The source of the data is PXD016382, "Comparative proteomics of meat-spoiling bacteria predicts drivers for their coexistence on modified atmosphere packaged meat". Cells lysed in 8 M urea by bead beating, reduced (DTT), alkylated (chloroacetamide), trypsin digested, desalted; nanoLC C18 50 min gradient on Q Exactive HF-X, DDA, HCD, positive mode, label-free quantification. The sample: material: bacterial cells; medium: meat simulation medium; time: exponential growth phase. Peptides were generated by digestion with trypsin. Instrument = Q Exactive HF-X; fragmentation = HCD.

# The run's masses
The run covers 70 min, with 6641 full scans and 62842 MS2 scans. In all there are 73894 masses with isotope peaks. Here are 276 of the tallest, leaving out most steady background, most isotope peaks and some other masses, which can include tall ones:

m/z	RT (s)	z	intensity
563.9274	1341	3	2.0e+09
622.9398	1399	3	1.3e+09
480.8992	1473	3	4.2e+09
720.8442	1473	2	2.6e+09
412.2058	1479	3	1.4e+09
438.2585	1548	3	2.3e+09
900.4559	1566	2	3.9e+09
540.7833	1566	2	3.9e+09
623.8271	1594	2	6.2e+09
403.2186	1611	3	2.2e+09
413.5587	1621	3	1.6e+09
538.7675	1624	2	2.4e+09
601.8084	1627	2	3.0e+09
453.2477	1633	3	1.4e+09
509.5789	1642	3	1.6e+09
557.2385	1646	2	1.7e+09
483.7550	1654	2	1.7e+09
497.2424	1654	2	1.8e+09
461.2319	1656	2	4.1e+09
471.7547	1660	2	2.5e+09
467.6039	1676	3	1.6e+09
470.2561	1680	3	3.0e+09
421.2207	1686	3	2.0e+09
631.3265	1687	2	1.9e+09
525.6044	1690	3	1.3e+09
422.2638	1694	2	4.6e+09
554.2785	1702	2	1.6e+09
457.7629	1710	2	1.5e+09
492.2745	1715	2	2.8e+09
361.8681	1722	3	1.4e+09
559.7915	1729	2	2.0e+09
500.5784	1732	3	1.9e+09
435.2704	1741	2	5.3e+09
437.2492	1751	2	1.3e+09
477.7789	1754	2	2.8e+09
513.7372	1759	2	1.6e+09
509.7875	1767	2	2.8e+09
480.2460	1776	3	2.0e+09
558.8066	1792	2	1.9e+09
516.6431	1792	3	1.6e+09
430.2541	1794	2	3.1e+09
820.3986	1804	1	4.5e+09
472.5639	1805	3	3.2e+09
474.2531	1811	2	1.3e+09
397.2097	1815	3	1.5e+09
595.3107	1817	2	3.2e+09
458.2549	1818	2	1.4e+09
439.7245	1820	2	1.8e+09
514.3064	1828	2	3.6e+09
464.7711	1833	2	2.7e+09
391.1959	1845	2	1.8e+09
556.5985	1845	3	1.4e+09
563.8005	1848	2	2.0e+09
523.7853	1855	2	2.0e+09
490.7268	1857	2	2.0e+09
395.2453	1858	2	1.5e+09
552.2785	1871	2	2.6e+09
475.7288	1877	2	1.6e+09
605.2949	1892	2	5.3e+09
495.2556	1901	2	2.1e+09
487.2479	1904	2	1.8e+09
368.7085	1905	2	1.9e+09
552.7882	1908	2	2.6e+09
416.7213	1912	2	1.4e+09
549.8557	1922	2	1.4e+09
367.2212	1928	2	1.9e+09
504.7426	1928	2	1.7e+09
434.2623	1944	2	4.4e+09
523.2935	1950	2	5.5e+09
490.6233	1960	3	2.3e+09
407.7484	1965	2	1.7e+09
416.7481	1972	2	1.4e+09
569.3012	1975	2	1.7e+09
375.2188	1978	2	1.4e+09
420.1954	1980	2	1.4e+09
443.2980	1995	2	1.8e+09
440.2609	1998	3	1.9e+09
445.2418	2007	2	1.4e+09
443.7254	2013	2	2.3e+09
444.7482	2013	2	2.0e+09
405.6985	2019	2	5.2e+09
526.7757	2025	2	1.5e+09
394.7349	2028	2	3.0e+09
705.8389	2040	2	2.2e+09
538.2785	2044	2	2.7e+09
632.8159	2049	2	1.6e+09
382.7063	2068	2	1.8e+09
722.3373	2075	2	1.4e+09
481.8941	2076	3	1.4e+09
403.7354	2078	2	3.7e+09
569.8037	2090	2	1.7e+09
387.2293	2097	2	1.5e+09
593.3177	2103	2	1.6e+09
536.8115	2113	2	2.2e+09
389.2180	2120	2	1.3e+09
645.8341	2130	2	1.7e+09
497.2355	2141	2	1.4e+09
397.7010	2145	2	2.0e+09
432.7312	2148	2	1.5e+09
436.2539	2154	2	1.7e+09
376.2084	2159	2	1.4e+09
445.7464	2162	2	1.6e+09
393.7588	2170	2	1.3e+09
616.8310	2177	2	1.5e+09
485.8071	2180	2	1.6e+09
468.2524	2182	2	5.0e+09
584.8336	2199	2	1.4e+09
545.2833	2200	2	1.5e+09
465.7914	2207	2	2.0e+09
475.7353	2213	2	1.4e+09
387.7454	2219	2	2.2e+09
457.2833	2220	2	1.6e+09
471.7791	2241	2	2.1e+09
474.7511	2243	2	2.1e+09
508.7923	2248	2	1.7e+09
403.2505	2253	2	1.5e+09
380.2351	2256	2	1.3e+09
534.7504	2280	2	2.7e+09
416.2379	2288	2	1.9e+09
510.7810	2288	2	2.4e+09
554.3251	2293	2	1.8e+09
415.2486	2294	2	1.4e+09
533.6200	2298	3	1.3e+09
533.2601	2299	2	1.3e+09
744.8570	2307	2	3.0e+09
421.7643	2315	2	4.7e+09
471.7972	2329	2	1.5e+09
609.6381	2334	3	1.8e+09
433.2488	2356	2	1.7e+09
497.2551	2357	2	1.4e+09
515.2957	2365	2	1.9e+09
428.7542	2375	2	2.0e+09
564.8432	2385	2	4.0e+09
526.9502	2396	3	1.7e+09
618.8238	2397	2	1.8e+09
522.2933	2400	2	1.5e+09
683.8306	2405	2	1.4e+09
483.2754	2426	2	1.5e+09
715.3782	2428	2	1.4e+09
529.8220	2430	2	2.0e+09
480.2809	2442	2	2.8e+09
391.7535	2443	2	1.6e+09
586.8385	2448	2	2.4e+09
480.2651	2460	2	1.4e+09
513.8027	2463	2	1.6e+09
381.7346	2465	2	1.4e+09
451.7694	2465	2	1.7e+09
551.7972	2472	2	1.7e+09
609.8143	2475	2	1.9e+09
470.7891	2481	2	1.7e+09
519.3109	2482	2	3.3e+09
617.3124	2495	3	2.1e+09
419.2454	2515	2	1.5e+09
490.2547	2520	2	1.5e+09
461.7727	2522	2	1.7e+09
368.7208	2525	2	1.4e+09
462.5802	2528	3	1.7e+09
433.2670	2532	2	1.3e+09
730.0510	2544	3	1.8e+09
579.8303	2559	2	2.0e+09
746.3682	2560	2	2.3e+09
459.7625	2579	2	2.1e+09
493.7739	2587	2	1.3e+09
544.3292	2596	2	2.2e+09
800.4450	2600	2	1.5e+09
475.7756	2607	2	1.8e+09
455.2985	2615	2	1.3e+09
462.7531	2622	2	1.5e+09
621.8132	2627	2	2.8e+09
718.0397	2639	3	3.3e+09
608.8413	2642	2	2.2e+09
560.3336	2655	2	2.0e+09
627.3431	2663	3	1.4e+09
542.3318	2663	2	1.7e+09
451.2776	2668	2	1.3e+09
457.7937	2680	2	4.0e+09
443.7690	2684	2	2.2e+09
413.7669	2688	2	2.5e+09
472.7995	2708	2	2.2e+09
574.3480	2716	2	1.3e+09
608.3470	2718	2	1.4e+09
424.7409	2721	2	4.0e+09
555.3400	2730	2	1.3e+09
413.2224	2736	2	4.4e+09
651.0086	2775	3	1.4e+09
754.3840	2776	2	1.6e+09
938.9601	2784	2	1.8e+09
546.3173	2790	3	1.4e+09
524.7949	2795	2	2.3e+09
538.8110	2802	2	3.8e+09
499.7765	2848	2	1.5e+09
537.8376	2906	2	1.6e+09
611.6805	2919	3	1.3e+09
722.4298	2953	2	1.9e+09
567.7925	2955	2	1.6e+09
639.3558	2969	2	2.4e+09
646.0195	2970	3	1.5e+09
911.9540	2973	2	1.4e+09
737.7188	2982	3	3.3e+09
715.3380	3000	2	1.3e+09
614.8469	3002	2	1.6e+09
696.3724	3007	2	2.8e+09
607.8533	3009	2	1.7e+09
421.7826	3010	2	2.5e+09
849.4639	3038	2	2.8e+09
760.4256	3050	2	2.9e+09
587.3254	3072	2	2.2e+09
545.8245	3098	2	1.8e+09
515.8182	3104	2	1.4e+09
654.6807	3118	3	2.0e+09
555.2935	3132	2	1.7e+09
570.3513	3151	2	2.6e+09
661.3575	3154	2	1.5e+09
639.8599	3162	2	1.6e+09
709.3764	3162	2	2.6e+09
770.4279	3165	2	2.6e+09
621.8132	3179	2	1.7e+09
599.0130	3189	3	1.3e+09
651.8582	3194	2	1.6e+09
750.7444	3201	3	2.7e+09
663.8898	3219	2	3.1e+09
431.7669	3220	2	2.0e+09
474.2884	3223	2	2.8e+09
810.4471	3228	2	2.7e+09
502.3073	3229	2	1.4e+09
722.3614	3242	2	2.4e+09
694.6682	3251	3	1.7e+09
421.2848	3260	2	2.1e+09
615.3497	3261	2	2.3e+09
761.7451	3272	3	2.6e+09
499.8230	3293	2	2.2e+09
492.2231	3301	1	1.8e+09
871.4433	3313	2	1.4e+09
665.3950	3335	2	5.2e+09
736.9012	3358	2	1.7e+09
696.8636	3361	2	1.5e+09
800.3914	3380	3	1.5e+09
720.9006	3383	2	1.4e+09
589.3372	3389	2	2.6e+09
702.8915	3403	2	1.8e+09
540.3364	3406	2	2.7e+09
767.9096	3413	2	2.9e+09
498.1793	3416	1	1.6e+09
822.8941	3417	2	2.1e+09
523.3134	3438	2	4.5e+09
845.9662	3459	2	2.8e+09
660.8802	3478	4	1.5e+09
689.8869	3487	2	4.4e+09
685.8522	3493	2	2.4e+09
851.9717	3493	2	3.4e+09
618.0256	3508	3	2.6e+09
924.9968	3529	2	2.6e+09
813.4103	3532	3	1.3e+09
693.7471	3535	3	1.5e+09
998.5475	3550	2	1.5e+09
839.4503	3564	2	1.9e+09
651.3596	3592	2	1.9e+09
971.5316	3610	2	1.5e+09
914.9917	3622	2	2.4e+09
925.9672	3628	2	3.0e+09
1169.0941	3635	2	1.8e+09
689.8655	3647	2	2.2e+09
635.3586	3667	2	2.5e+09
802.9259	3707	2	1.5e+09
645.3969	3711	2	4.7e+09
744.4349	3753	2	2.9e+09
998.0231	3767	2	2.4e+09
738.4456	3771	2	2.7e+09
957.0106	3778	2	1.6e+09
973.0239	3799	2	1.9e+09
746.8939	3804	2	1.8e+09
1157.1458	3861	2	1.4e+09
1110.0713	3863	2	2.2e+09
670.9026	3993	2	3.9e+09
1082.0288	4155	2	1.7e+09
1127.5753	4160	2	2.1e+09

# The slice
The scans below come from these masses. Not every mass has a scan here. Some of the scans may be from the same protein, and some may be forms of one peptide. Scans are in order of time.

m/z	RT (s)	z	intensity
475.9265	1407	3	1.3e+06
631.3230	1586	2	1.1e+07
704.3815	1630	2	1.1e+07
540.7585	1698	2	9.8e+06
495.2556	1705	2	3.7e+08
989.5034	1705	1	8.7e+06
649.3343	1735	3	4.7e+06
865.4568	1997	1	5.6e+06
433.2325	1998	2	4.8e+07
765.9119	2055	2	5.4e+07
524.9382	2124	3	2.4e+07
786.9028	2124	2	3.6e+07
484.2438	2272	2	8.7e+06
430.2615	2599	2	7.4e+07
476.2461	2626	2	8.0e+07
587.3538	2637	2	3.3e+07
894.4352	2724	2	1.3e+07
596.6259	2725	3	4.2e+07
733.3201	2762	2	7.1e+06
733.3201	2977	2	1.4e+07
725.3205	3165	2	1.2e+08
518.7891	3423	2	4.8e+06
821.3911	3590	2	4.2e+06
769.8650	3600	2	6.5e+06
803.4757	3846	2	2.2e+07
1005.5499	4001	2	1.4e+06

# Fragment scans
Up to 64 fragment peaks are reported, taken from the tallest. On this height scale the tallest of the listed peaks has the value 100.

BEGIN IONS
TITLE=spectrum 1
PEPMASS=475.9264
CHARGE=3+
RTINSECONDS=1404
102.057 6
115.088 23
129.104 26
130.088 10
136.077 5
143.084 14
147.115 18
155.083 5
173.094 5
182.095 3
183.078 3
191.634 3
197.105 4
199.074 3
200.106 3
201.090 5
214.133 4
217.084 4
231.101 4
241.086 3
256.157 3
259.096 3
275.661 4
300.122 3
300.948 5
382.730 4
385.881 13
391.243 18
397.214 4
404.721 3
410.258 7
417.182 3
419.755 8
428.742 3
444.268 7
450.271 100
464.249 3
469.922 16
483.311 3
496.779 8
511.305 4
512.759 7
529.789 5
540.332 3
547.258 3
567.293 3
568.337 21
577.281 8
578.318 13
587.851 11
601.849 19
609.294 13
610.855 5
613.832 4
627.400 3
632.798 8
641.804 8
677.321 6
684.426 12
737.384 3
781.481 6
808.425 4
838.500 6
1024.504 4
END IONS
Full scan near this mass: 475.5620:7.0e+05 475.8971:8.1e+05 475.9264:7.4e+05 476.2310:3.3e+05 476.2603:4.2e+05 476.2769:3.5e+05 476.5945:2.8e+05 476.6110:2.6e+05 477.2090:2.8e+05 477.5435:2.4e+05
Potential peptides: {"QAAPTTN[Deamidated]RVPNQK": "55%", "QAAPTTNRVPNQ[Deamidated]K": "15%", "QAAPTTNRVPN[Deamidated]QK": "15%"}
The doubt is over which residue is modified.
Identified fragments under the best match:
* 129.104 = y1-18
* 147.115 = y1
* 469.922 = precursor-18^3
* 578.318 = y10^2
* 385.881 = y10^3
* 130.088 = y1-17
* 529.789 = y9^2
* 613.832 = y11^2
* 183.078 = b2-17
* 182.095 = b2-18
* 200.106 = b2
* 567.293 = b11-18^2
* 428.742 = y7^2

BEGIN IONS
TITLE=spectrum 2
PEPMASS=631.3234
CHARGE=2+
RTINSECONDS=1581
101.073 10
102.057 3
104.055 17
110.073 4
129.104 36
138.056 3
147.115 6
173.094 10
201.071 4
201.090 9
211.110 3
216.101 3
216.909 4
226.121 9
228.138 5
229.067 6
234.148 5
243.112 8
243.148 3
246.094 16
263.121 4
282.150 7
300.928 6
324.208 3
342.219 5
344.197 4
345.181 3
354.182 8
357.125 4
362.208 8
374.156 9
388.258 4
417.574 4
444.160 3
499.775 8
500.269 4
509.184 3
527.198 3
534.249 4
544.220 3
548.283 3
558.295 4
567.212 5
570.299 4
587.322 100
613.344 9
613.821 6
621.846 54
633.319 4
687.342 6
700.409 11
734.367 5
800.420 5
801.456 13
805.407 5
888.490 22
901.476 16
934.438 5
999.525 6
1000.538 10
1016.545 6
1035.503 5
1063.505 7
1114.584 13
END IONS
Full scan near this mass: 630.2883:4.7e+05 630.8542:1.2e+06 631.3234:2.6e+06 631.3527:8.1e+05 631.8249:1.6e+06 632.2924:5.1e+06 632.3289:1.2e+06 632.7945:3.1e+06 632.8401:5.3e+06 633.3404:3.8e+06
Potential peptides: {"MNQSTIPQQSK": "99%"}
Identified fragments:
* 587.322 = y5
* 129.104 = y1-18
* 888.490 = y8
* 104.055 = immonium M
* 246.094 = b2
* 801.456 = y7
* 700.409 = y6
* 101.073 = immonium Q
* 374.156 = b3
* 226.121 = internal PQ
* 243.112 = internal NQ
* 499.775 = y9-18^2
* 362.208 = y3
* 354.182 = internal PQQ
* 999.525 = y9-17
* 1016.545 = y9
* 229.067 = b2-17
* 147.115 = y1
* 234.148 = y2
* 357.125 = b3-17
* 570.299 = y5-17
* 500.269 = y9-17^2
* 344.197 = y3-18
* 216.101 = internal QS
* 345.181 = y3-17
* 544.220 = b5-18
* 444.160 = b4-17

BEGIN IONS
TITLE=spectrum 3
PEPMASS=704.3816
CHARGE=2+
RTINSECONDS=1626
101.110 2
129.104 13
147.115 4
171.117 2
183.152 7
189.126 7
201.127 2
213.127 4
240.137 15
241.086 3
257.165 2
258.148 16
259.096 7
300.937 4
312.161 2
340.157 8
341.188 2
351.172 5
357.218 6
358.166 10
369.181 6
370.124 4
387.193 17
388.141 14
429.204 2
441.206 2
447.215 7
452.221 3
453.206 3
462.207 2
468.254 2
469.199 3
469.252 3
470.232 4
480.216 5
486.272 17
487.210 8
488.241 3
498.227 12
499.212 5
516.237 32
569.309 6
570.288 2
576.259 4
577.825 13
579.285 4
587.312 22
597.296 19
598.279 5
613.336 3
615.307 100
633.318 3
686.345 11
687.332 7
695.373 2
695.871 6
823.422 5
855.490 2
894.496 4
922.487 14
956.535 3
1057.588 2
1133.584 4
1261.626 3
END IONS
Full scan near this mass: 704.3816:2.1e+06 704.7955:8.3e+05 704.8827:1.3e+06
Potential peptides: {"[Gln->pyro-Glu]-QAAPTTNRVPNQK": "99%"}
Identified fragments:
* 486.272 = y4
* 258.148 = y2-17
* 922.487 = b9
* 577.825 = y10^2
* 129.104 = y1-18
* 695.871 = precursor-17^2
* 569.309 = y10-17^2
* 351.172 = b4
* 823.422 = b8
* 1133.584 = b11
* 894.496 = a9
* 147.115 = y1
* 956.535 = y8
* 452.221 = b5
* 855.490 = y7
* 257.165 = y2-18
* 1057.588 = y9
* 695.373 = precursor-18^2

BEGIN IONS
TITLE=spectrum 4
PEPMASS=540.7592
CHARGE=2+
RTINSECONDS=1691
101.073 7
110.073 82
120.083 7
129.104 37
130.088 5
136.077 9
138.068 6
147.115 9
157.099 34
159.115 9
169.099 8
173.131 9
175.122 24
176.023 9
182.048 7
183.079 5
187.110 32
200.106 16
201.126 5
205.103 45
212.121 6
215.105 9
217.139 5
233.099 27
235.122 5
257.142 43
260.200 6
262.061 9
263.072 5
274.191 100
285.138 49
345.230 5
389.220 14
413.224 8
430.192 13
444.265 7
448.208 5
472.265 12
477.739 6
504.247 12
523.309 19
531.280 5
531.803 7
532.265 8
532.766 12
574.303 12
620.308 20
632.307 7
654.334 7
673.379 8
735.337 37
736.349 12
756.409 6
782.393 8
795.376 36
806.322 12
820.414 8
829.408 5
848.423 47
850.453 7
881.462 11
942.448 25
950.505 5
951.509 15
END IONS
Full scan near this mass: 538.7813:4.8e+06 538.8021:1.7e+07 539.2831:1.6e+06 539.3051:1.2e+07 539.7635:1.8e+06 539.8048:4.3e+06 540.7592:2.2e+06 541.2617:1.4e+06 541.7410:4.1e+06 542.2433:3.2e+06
Potential peptides: {"TMIDSQTER": "99%"}
Identified fragments:
* 848.423 = y7
* 205.103 = a2
* 735.337 = y6
* 233.099 = b2
* 175.122 = y1
* 620.308 = y5
* 101.073 = immonium Q

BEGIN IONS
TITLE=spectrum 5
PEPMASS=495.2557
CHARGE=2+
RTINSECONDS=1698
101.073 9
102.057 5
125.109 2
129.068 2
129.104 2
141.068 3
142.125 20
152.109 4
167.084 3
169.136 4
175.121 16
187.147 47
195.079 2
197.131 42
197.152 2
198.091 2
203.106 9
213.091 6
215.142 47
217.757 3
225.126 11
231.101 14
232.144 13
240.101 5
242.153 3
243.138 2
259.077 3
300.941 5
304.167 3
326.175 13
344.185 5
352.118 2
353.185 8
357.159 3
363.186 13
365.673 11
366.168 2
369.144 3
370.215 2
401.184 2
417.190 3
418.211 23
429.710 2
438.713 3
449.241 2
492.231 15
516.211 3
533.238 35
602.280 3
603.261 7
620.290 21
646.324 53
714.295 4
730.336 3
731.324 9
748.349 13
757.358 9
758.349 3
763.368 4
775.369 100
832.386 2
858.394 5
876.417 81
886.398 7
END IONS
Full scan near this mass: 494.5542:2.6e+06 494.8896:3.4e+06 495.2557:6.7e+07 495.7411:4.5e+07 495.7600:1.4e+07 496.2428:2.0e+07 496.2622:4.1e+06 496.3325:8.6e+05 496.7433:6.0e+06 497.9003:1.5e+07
Potential peptides: {"ITEIDNER": "98%"}
Identified fragments:
* 775.369 = y6
* 876.417 = y7
* 646.324 = y5
* 187.147 = a2
* 215.142 = b2
* 197.131 = b2-18
* 533.238 = y4
* 418.211 = y3
* 175.121 = y1
* 231.101 = internal TE
* 326.175 = b3-18
* 203.106 = internal TE-28
* 757.358 = y6-18
* 213.091 = internal TE-18
* 102.057 = immonium E
* 344.185 = b3
* 516.211 = y4-17
* 758.349 = y6-17
* 438.713 = y7^2
* 304.167 = y2
* 429.710 = y7-18^2
* 401.184 = y3-17
Likely also present: ELQQEMGR [z=2] - y2 232.144, b2 243.138, y3 363.186, y4 492.231, y5 620.290, y6 748.349

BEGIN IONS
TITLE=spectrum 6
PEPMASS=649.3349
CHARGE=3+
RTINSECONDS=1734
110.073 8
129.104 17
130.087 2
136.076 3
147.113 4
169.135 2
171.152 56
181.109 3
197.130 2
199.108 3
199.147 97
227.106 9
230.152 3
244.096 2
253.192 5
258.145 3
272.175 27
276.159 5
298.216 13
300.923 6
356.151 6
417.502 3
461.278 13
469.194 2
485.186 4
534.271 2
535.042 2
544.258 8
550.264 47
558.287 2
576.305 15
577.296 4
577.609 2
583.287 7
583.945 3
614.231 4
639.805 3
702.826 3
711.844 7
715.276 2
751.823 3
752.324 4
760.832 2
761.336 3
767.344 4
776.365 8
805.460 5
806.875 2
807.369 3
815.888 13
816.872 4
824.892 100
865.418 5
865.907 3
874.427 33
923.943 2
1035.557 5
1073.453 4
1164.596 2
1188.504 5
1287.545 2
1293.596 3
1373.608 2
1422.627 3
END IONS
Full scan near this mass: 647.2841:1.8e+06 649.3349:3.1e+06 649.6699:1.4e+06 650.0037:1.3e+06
Potential peptides: {"VVVPEEEETETKN[Deamidated]GKEK": "99%"}
Identified fragments:
* 824.892 = y14^2
* 199.147 = b2
* 171.152 = a2
* 550.264 = y14^3
* 874.427 = y15^2
* 129.104 = y1-18
* 576.305 = y5
* 298.216 = b3
* 815.888 = y14-18^2
* 461.278 = y4
* 227.106 = internal PE
* 776.365 = y13^2
* 583.287 = y15^3
* 711.844 = y12^2
* 356.151 = internal PEE
* 276.159 = y2
* 805.460 = y7
* 865.418 = y15-18^2
* 147.113 = y1
* 865.907 = y15-17^2
* 258.145 = y2-18
* 230.152 = internal TK
* 197.130 = internal VP
* 169.135 = internal VP-28
* 130.087 = y1-17
* 1164.596 = y10

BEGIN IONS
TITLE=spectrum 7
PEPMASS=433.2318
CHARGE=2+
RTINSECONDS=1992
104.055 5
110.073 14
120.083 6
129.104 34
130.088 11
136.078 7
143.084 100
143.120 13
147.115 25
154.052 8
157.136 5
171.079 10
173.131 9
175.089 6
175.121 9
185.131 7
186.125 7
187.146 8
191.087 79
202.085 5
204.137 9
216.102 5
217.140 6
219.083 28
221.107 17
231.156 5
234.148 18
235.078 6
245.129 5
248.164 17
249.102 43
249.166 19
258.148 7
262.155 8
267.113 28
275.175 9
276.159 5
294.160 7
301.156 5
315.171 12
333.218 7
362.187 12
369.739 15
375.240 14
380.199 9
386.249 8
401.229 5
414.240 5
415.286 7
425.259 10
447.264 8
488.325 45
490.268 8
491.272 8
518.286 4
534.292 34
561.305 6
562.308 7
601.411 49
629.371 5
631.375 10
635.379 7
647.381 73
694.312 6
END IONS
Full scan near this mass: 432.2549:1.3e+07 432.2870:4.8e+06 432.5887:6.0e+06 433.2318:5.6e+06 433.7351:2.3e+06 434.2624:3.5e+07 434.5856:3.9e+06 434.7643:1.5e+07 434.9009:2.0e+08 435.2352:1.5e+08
Potential peptides: {"SMLSNVSK": "99%"}
Identified fragments:
* 191.087 = a2
* 647.381 = y6
* 129.104 = y1-18
* 534.292 = y5
* 219.083 = b2
* 147.115 = y1
* 234.148 = y2
* 315.171 = internal LSN
* 130.088 = y1-17
* 447.264 = y4
* 333.218 = y3
* 414.240 = internal LSNV
* 301.156 = internal SNV
* 629.371 = y6-18
* 104.055 = immonium M
Likely also present: VGHIINVASQAGK [z=3] - y2 204.137, y3 275.175, b3 294.160, y5 490.268, y6 561.305

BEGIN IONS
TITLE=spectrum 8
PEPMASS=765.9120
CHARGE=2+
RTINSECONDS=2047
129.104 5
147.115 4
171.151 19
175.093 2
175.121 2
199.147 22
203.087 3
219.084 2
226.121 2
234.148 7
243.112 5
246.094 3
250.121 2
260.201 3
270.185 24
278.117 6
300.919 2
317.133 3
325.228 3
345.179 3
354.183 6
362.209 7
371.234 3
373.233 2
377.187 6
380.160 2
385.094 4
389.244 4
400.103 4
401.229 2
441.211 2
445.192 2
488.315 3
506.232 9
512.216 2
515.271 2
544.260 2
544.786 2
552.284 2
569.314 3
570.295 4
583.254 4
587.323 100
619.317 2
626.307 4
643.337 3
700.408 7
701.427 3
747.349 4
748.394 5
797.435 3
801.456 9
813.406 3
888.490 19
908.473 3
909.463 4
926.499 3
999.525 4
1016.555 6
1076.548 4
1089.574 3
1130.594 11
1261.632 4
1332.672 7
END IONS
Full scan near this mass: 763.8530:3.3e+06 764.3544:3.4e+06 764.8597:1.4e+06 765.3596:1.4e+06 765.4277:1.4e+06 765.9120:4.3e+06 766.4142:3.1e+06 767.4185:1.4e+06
Against scan 2, the neutral mass is about 269.18 Da heavier. Shared peaks include scan 2's y1, y2, y3, y5, y6, y7, y8 and y9. Shifted by that mass: scan 2's b2 to 515.271 (b5 here), b3 to 643.337 (b6 here).
Potential peptides: {"VVAMNQSTIPQQSK": "99%"}
Identified fragments:
* 587.323 = y5
* 270.185 = b3
* 199.147 = b2
* 171.151 = a2
* 888.490 = y8
* 1130.594 = y10
* 801.456 = y7
* 362.209 = y3
* 700.408 = y6
* 1332.672 = y12
* 234.148 = y2
* 1016.555 = y9
* 354.183 = internal PQQ
* 129.104 = y1-18
* 243.112 = internal NQ
* 1261.632 = y11
* 626.307 = b6-17
* 999.525 = y9-17
* 147.115 = y1
* 570.295 = y5-17
* 569.314 = y5-18
* 317.133 = internal AMN
* 813.406 = b8-18
* 203.087 = internal AM
* 345.179 = y3-17
* 643.337 = b6
* 246.094 = internal MN
* 401.229 = b4
* 373.233 = a4
* 175.093 = internal AM-28
* 515.271 = b5
* 445.192 = internal AMNQ
* 226.121 = internal PQ

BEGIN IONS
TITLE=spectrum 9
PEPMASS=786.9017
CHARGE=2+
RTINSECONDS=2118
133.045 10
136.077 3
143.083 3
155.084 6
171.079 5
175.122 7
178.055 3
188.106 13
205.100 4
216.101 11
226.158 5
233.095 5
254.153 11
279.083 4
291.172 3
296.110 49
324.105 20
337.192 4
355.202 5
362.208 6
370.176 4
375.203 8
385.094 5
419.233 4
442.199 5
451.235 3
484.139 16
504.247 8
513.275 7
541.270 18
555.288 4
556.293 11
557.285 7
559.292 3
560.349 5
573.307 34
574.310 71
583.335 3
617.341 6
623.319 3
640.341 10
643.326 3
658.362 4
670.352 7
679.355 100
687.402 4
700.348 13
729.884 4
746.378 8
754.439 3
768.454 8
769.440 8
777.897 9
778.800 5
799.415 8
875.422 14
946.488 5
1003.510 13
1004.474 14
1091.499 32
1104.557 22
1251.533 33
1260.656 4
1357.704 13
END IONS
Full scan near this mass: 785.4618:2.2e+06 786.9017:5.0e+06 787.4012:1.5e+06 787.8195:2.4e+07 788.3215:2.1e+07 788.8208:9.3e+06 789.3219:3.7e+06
Potential peptides: {"NTPGVTGFVGSHGAGSK": "99%"}
Identified fragments:
* 679.355 = y15^2
* 1104.557 = y12
* 1357.704 = y15
* 1003.510 = y11
* 700.348 = y8
* 188.106 = a2
* 216.101 = b2
* 254.153 = internal PGV
* 556.293 = y6
* 777.897 = precursor-18^2
* 799.415 = y9
* 670.352 = y15-18^2
* 362.208 = y4
* 355.202 = internal TPGV
* 946.488 = y10
* 729.884 = y16^2
* 370.176 = b4
* 1260.656 = y14
* 419.233 = y5
* 291.172 = y3
* 559.292 = internal PGVTGF
* 643.326 = y7
* 451.235 = b5-18

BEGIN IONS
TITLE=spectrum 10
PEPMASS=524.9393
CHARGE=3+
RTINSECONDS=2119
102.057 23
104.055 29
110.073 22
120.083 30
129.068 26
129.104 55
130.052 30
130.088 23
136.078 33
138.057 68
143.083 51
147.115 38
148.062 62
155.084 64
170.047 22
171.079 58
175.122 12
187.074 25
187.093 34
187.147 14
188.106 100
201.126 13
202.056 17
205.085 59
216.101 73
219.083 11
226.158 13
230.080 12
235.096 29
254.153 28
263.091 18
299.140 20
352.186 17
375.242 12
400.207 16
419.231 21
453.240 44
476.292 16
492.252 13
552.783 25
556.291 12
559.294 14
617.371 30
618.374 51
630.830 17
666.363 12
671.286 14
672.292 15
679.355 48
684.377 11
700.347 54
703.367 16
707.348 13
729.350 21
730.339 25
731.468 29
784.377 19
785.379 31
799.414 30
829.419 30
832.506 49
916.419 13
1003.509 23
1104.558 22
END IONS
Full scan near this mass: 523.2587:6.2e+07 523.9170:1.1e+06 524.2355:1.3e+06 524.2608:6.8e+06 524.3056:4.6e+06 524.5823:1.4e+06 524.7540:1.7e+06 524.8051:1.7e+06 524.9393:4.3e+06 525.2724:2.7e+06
Same neutral mass as scan 9, in a different charge state and at about the same time. Recurring here: scan 9's b2, y5, y6, y8, y9, y11, y12 and y15^2.
Potential peptides: {"NTPGVTGFVGSHGAGSK": "99%"}
Identified fragments:
* 188.106 = a2
* 216.101 = b2
* 129.104 = y1-18
* 700.347 = y8
* 679.355 = y15^2
* 453.240 = y15^3
* 147.115 = y1
* 120.083 = immonium F
* 799.414 = y9
* 254.153 = internal PGV
* 552.783 = y12^2
* 1003.509 = y11
* 130.088 = y1-17
* 110.073 = immonium H
* 1104.558 = y12
* 419.231 = y5
* 630.830 = y14^2
* 559.294 = internal PGVTGF
* 556.291 = y6

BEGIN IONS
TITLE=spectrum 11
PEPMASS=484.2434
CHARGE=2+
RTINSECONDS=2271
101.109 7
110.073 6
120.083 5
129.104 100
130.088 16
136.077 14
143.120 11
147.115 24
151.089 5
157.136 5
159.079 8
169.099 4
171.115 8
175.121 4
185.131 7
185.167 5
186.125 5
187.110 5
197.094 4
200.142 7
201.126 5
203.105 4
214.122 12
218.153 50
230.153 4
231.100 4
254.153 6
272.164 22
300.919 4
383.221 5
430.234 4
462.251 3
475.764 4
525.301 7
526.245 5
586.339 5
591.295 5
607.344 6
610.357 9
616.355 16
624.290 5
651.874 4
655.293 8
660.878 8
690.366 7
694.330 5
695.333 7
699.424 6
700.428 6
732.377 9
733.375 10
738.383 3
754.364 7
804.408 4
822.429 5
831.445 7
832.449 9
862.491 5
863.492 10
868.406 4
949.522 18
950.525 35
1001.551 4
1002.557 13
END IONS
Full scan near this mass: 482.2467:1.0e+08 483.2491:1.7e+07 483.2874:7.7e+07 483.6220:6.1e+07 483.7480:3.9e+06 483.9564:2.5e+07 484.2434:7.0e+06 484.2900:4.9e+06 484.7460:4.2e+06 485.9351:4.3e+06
Potential peptides: {"VNVEM[Oxidation]FGR": "90%"}
Identified fragments:
* 214.122 = b2
* 655.293 = y5
* 690.366 = y6-64
* 754.364 = y6
* 120.083 = immonium F
* 186.125 = a2
* 526.245 = y4
* 591.295 = y5-64
* 804.408 = y7-64
* 868.406 = y7
* 197.094 = b2-17
* 175.121 = y1
* 462.251 = y4-64

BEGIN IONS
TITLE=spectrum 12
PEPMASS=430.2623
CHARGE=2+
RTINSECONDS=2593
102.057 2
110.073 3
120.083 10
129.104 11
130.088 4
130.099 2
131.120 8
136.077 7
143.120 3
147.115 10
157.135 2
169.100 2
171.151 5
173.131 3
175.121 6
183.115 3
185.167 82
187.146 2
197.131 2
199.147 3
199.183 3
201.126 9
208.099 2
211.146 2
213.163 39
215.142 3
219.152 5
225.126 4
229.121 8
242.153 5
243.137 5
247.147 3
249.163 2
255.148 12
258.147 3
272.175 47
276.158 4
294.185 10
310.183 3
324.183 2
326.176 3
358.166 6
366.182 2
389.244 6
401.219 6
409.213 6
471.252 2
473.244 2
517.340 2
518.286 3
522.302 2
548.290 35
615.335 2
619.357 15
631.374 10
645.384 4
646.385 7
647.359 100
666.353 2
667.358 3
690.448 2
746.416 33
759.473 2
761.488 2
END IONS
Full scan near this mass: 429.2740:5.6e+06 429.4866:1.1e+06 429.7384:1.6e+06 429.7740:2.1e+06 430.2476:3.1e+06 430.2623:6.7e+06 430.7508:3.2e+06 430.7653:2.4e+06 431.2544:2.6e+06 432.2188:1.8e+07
Potential peptides: {"IVVFEPR": "99%"}
Identified fragments:
* 647.359 = y5
* 185.167 = a2
* 272.175 = y2
* 213.163 = b2
* 548.290 = y4
* 255.148 = y2-17
* 120.083 = immonium F
* 175.121 = y1
* 401.219 = y3
* 171.151 = internal VV-28
* 219.152 = internal VF-28
* 247.147 = internal VF
* 199.147 = internal VV
* 324.183 = y5^2
* 473.244 = internal VFEP
* 102.057 = immonium E

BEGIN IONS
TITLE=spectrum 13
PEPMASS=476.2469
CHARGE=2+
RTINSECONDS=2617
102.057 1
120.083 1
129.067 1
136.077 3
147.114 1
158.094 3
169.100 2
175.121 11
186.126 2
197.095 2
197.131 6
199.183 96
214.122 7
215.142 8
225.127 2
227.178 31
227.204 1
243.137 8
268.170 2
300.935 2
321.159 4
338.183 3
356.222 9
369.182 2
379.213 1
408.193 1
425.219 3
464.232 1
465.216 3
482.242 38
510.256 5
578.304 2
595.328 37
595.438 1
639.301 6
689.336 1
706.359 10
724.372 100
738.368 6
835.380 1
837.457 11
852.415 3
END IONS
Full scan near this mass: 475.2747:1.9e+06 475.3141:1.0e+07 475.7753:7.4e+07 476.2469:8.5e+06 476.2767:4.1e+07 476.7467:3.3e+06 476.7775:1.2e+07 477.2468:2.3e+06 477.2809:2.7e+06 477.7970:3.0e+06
Relative to scan 11, this peptide measures about 15.99 Da lighter. The peaks in common include scan 11's b2 and y1. Shifted by that mass: that scan's y4 to 510.256, y5 to 639.301, y6 to 738.368, y7 to 852.415.
Potential peptides: {"VNVEMFGR": "90%"}
Identified fragments:
* 175.121 = y1
* 214.122 = b2
* 738.368 = y6
* 639.301 = y5
* 510.256 = y4
* 852.415 = y7
* 158.094 = y1-17
* 197.095 = b2-17
* 186.126 = a2
* 120.083 = immonium F
* 379.213 = y3
* 102.057 = immonium E
Likely also present: LIEIGSYR [z=2] - b2 227.178, b3 356.222, y3 425.219, y4 482.242, y5 595.328, y6 724.372, y7 837.457

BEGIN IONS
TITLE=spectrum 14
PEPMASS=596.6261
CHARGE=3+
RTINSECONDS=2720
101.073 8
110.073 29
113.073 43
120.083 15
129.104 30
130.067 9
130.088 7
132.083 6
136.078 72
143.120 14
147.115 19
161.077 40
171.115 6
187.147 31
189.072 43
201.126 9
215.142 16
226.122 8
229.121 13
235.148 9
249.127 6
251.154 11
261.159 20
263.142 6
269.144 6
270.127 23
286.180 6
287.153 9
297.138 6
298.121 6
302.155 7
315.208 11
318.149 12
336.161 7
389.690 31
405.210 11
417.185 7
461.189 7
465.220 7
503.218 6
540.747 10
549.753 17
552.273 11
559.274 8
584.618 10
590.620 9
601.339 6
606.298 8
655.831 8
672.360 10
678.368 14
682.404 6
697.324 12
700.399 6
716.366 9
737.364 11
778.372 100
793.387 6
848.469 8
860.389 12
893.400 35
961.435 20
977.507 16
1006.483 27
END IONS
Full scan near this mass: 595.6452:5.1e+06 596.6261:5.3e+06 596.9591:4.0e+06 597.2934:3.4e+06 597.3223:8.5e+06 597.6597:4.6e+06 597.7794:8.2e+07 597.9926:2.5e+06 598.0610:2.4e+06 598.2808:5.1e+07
Potential peptides: {"QWYVLHTYSGYENK": "99%"}
Identified fragments:
* 136.078 = immonium Y
* 129.104 = y1-18
* 110.073 = immonium H
* 261.159 = y2
* 961.435 = y8
* 147.115 = y1
* 549.753 = y9^2
* 697.324 = y6
* 860.389 = y7
* 737.364 = y12^2
* 405.210 = b6-18^2
* 672.360 = b5-18
* 540.747 = y9-18^2
* 287.153 = a2
* 590.620 = precursor-18^3
* 559.274 = b4-18
* 606.298 = y10^2
* 655.831 = y11^2
* 101.073 = a1
* 130.088 = y1-17
* 461.189 = b3-17
* 298.121 = b2-17
* 297.138 = b2-18

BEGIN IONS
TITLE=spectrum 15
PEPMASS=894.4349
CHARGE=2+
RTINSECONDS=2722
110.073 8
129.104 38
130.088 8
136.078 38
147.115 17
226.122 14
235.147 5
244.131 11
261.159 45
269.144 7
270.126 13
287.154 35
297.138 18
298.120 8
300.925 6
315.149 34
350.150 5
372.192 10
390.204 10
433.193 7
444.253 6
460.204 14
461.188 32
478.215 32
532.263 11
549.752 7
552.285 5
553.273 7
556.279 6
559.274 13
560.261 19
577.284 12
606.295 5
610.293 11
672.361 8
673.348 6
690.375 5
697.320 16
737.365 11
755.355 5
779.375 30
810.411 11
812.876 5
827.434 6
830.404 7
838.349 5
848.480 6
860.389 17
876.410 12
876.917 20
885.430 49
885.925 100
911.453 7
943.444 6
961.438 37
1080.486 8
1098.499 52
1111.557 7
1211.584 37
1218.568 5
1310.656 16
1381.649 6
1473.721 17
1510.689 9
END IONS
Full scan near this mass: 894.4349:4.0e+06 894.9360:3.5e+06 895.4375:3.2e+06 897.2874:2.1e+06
The same neutral mass as scan 14, in a different charge state and at about the same time. Recurring here: that scan's y1, y2, y6, y7, y8, y9^2, y10^2 and y12^2.
Potential peptides: {"QWYVLHTYSGYENK": "99%"}
Identified fragments:
* 885.925 = precursor-17^2
* 1098.499 = y9
* 885.430 = precursor-18^2
* 261.159 = y2
* 136.078 = immonium Y
* 129.104 = y1-18
* 961.438 = y8
* 1211.584 = y10
* 287.154 = a2
* 315.149 = b2
* 478.215 = b3
* 461.188 = b3-17
* 560.261 = b4-17
* 297.138 = b2-18
* 1473.721 = y12
* 147.115 = y1
* 860.389 = y7
* 697.320 = y6
* 1310.656 = y11
* 460.204 = b3-18
* 559.274 = b4-18
* 577.284 = b4
* 737.365 = y12^2
* 244.131 = y2-17
* 610.293 = y5
* 810.411 = b6-17
* 390.204 = y3
* 372.192 = y3-18
* 1510.689 = b12-17
* 298.120 = b2-17
* 672.361 = b5-18
* 110.073 = immonium H
* 1080.486 = y9-18
* 130.088 = y1-17
* 549.752 = y9^2
* 553.273 = y4
* 830.404 = y13^2
* 911.453 = b7-17
* 827.434 = b6
* 673.348 = b5-17
* 1381.649 = b11-17
* 1218.568 = b10-17
* 690.375 = b5
* 755.355 = b12-18^2
* 606.295 = y10^2

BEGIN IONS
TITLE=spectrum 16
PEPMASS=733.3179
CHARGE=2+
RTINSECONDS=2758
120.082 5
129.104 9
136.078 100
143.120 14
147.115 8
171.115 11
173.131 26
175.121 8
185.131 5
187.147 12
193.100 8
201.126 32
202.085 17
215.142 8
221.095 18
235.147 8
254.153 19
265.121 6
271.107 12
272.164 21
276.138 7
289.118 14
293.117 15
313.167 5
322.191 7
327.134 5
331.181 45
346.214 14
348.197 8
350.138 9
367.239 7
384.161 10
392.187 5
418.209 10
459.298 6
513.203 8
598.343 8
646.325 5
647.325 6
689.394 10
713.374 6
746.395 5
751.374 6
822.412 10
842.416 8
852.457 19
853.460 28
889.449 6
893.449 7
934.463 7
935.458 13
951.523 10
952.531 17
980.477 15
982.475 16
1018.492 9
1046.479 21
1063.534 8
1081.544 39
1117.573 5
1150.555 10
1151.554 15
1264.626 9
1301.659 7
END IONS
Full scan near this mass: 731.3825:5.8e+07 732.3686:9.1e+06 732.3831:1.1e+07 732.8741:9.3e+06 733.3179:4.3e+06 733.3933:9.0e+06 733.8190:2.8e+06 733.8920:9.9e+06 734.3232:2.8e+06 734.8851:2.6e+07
Potential peptides: {"SNSMGM[Oxidation]EDYIFR": "98%"}
Identified fragments:
* 136.078 = immonium Y
* 1046.479 = y8
* 202.085 = b2
* 982.475 = y8-64
* 289.118 = b3
* 271.107 = b3-18
* 842.416 = y6
* 175.121 = y1
* 598.343 = y4
* 322.191 = y2
* 713.374 = y5
* 120.082 = immonium F
* 392.187 = internal DYI

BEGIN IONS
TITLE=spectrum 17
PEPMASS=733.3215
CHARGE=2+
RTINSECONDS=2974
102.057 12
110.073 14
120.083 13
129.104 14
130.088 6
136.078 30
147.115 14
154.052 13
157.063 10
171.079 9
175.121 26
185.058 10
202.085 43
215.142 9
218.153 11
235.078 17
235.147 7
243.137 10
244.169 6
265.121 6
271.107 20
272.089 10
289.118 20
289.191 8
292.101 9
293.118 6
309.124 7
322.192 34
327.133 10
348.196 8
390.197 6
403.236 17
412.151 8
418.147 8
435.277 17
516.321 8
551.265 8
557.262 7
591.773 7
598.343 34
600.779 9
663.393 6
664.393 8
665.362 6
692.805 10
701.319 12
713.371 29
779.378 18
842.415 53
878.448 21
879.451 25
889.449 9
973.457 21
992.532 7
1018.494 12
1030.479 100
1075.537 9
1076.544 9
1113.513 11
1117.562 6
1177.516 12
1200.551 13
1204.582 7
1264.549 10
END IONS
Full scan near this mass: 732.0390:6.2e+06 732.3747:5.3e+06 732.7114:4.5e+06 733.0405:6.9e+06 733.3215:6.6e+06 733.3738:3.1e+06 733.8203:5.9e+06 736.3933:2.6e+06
Same precursor as scan 16, but 4 min later. A modification may sit on another residue here, which would move the fragments between the two sites. Shared peaks include scan 16's b2, b3, y1, y2, y4, y5 and y6.
Potential peptides: {"SNSM[Oxidation]GMEDYIFR": "99%"}
Identified fragments:
* 1030.479 = y8
* 842.415 = y6
* 202.085 = b2
* 598.343 = y4
* 322.192 = y2
* 136.078 = immonium Y
* 713.371 = y5
* 175.121 = y1
* 973.457 = y7
* 289.118 = b3
* 271.107 = b3-18
* 235.078 = internal SM[Oxidation]
* 435.277 = y3
* 1200.551 = y10-64
* 120.083 = immonium F
* 1177.516 = y9
* 102.057 = immonium E
* 701.319 = precursor-64^2
* 1113.513 = y9-64
* 1264.549 = y10
* 272.089 = b3-17
* 185.058 = b2-17
* 292.101 = internal SM[Oxidation]G
* 418.147 = b4-18

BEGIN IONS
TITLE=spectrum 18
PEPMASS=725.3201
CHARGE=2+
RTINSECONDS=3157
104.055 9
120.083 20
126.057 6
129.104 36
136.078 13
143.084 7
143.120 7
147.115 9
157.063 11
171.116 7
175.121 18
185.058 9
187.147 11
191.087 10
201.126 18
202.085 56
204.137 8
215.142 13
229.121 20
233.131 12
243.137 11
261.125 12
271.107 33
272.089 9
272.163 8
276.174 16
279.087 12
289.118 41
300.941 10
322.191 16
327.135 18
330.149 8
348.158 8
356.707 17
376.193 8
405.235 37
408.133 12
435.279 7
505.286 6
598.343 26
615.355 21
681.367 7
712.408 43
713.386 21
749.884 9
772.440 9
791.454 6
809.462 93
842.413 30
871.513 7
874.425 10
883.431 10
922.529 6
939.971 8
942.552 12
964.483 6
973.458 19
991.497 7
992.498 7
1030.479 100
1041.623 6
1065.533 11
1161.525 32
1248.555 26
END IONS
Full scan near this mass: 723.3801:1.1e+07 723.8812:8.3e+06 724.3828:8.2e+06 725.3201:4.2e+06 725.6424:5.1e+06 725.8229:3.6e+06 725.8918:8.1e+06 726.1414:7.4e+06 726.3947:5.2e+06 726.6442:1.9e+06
Compared with scan 16, the neutral mass is about 16.00 Da lighter. The peaks in common include scan 16's b2, b3, y1, y2, y4 and y6. Shifted by that mass: scan 16's y8 to 1030.479.
Potential peptides: {"SNSMGMEDYIFR": "99%"}
Identified fragments:
* 1030.479 = y8
* 202.085 = b2
* 289.118 = b3
* 271.107 = b3-18
* 1161.525 = y9
* 842.413 = y6
* 598.343 = y4
* 1248.555 = y10
* 120.083 = immonium F
* 973.458 = y7
* 175.121 = y1
* 322.191 = y2
* 136.078 = immonium Y
* 261.125 = a3
* 104.055 = immonium M
* 185.058 = b2-17
* 272.089 = b3-17
* 435.279 = y3

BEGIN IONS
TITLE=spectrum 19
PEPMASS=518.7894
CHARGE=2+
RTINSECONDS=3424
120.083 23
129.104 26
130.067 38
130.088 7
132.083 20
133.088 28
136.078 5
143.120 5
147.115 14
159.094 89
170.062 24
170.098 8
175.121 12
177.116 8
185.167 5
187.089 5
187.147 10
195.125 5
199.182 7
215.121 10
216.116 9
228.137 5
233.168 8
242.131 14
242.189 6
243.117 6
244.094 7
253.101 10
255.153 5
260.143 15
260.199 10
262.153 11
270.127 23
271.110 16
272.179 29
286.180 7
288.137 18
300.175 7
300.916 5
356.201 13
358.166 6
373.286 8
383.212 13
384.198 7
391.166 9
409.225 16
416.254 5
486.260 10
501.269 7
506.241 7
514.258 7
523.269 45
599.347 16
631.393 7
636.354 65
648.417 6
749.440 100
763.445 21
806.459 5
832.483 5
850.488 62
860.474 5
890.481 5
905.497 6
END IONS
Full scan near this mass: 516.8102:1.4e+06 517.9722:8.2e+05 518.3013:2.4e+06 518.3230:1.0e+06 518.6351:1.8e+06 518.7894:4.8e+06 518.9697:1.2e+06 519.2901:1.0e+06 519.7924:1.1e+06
Potential peptides: {"WTLLNFSR": "99%"}
Identified fragments:
* 749.440 = y6
* 159.094 = immonium W
* 636.354 = y5
* 850.488 = y7
* 523.269 = y4
* 270.127 = b2-18
* 120.083 = immonium F
* 288.137 = b2
* 409.225 = y3
* 260.143 = a2
* 383.212 = b3-18
* 175.121 = y1
* 262.153 = y2
* 506.241 = y4-17
* 832.483 = y7-18
* 228.137 = internal LN

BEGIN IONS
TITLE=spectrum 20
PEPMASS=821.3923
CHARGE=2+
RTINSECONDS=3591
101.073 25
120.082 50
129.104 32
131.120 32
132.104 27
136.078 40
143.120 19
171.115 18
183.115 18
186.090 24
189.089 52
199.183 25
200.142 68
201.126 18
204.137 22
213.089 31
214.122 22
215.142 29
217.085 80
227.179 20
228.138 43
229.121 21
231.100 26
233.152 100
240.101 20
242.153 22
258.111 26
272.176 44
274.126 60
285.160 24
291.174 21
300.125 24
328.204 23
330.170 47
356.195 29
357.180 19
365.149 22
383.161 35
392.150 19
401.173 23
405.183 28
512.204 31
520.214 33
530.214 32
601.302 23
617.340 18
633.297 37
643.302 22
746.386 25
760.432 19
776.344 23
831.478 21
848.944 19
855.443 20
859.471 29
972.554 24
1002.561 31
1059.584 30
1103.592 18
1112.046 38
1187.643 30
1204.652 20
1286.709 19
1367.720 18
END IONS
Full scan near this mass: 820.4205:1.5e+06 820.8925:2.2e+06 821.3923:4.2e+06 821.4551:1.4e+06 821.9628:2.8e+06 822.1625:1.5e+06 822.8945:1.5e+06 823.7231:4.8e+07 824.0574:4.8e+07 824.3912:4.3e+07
Potential peptides: {"ETSTELDFEQIDTL via the M+1 peak": "70%"}
Identified fragments:
* 233.152 = y2
* 120.082 = immonium F
* 330.170 = y3-18
* 530.214 = b5-18
* 213.089 = b2-18
* 215.142 = y2-18
* 132.104 = y1
* 231.100 = b2
* 300.125 = b3-18
* 401.173 = b4-18
* 776.344 = b7
* 643.302 = b6-18

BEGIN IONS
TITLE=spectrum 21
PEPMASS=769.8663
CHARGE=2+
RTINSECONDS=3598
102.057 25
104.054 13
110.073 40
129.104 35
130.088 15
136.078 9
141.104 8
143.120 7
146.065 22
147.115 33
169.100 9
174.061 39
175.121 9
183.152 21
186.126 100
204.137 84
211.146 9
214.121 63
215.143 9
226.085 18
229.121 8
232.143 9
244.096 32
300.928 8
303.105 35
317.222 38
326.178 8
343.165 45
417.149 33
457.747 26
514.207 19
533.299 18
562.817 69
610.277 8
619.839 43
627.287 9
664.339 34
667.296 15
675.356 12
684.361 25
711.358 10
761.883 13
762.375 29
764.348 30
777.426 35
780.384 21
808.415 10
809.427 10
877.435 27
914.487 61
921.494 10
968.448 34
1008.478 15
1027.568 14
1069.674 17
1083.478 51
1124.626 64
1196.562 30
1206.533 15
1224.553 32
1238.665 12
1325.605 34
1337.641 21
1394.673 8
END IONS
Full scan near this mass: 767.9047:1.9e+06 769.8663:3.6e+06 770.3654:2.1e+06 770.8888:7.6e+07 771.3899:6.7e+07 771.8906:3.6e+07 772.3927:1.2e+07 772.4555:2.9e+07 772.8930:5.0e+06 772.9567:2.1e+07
Potential peptides: {"NVEIDGMLTEMMR": "99%"}
Identified fragments:
* 186.126 = a2
* 214.121 = b2
* 1083.478 = y9
* 343.165 = b3
* 968.448 = y8
* 1325.605 = y11
* 1196.562 = y10
* 762.375 = y6-18
* 102.057 = immonium E
* 780.384 = y6
* 667.296 = y5
* 104.054 = immonium M
* 175.121 = y1

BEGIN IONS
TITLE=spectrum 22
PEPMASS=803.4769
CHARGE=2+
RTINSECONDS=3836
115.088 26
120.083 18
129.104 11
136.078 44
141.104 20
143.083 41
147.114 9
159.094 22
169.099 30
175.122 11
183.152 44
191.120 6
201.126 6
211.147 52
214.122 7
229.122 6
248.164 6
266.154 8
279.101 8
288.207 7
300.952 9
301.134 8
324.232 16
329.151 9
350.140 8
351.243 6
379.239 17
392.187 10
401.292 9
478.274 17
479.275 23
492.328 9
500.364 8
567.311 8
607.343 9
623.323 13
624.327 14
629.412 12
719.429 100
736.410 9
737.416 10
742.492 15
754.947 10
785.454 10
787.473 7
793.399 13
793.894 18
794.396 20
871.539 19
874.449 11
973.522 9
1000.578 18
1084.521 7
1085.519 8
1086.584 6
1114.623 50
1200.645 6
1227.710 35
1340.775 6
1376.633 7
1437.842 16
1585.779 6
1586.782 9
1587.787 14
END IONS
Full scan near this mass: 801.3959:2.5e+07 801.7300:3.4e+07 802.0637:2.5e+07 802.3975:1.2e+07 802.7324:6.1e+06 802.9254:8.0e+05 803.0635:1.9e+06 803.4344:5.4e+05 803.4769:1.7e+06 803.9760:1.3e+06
Potential peptides: {"PAPLLNEEIEVILR": "99%"}
Identified fragments:
* 719.429 = y12^2
* 1114.623 = y9
* 1227.710 = y10
* 169.099 = b2
* 141.104 = a2
* 871.539 = y7
* 1000.578 = y8
* 379.239 = b4
* 1437.842 = y12
* 324.232 = internal PLL
* 742.492 = y6
* 629.412 = y5
* 175.122 = y1
* 754.947 = y13^2
* 401.292 = y3
* 492.328 = b5
* 266.154 = b3
* 500.364 = y4
* 288.207 = y2
* 351.243 = a4

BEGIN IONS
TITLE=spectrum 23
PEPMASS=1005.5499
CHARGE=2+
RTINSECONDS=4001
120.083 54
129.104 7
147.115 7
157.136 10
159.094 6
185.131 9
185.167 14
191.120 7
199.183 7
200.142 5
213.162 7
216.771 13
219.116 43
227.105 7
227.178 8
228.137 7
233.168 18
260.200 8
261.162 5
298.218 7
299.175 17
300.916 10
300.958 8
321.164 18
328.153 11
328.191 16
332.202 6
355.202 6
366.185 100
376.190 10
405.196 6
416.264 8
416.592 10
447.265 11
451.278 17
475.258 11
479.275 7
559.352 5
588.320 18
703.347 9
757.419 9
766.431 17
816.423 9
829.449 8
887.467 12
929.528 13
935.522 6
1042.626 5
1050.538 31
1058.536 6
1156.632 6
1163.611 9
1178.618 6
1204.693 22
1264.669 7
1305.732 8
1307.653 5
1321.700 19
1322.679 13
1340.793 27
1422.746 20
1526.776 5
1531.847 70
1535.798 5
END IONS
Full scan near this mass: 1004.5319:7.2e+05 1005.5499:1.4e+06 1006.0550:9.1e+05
Potential peptides: {"IVDFLTGTIYAIN[Deamidated]GDIQR": "99%"}
Identified fragments:
* 120.083 = immonium F
* 1050.538 = y9
* 1422.746 = b13
* 1321.700 = y12
* 588.320 = y5
* 328.191 = b3
* 185.167 = a2
* 887.467 = y8
* 475.258 = b4
* 447.265 = a4
* 376.190 = internal DFL
* 703.347 = y6
* 1163.611 = y10
* 816.423 = y7
* 416.264 = y3
* 829.449 = b8-18
* 213.162 = b2
* 1264.669 = y11
* 1535.798 = y14

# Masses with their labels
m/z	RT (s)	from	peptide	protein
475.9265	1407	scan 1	QAAPTTN[Deamidated]RVPNQK (site uncertain)	sepF
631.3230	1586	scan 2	MNQSTIPQQSK	sepF
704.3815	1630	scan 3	[Gln->pyro-Glu]-QAAPTTNRVPNQK	sepF
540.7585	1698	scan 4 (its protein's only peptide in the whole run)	TMIDSQTER	Endonuclease MutS2 (A0AAW9JXK9) (rests on one peptide)
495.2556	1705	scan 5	ITEIDNER	nusG
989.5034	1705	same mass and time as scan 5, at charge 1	ITEIDNER	nusG
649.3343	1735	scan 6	VVVPEEEETETKN[Deamidated]GKEK	nusG
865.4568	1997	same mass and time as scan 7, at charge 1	SMLSNVSK	sepF
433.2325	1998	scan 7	SMLSNVSK	sepF
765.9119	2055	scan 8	VVAMNQSTIPQQSK	sepF
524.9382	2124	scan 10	NTPGVTGFVGSHGAGSK	nusG
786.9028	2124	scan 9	NTPGVTGFVGSHGAGSK	nusG
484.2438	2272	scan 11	VNVEM[Oxidation]FGR	nusG
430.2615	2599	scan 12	IVVFEPR	sepF
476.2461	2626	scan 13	VNVEMFGR	nusG
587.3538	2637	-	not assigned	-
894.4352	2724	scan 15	QWYVLHTYSGYENK	nusG
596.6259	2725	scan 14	QWYVLHTYSGYENK	nusG
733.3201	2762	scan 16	SNSMGM[Oxidation]EDYIFR	nusG
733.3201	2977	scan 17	SNSM[Oxidation]GMEDYIFR	nusG
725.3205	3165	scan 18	SNSMGMEDYIFR	nusG
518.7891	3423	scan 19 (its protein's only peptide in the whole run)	WTLLNFSR	Maltodextrin transport system permease protein MalD (A0AAW9K5E5) (rests on one peptide)
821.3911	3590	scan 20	ETSTELDFEQIDTL via the M+1 peak (uncertain)	nusG, if the peptide is right
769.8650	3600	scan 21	NVEIDGMLTEMMR	sepF
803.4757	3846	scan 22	PAPLLNEEIEVILR	nusG
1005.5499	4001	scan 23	IVDFLTGTIYAIN[Deamidated]GDIQR	sepF

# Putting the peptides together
- Scans 1, 2, 3, 7, 8, 12, 21 and 23: 7 peptides of Cell division protein SepF (sepF, A0AAW9K9C4). These scans cover residues 2-9, 50-62, 66-86, 119-136 and 148-160 of its 165 residues.
- Scans 5, 6, 9, 10, 11, 13, 14, 15, 16, 17, 18 and 22: 7 peptides of Transcription termination/antitermination protein NusG (nusG, A0AAW9JSK5). These scans cover residues 9-22, 31-59, 86-116, 149-156 and 161-168 of its 182 residues. Scan 20 may belong here too.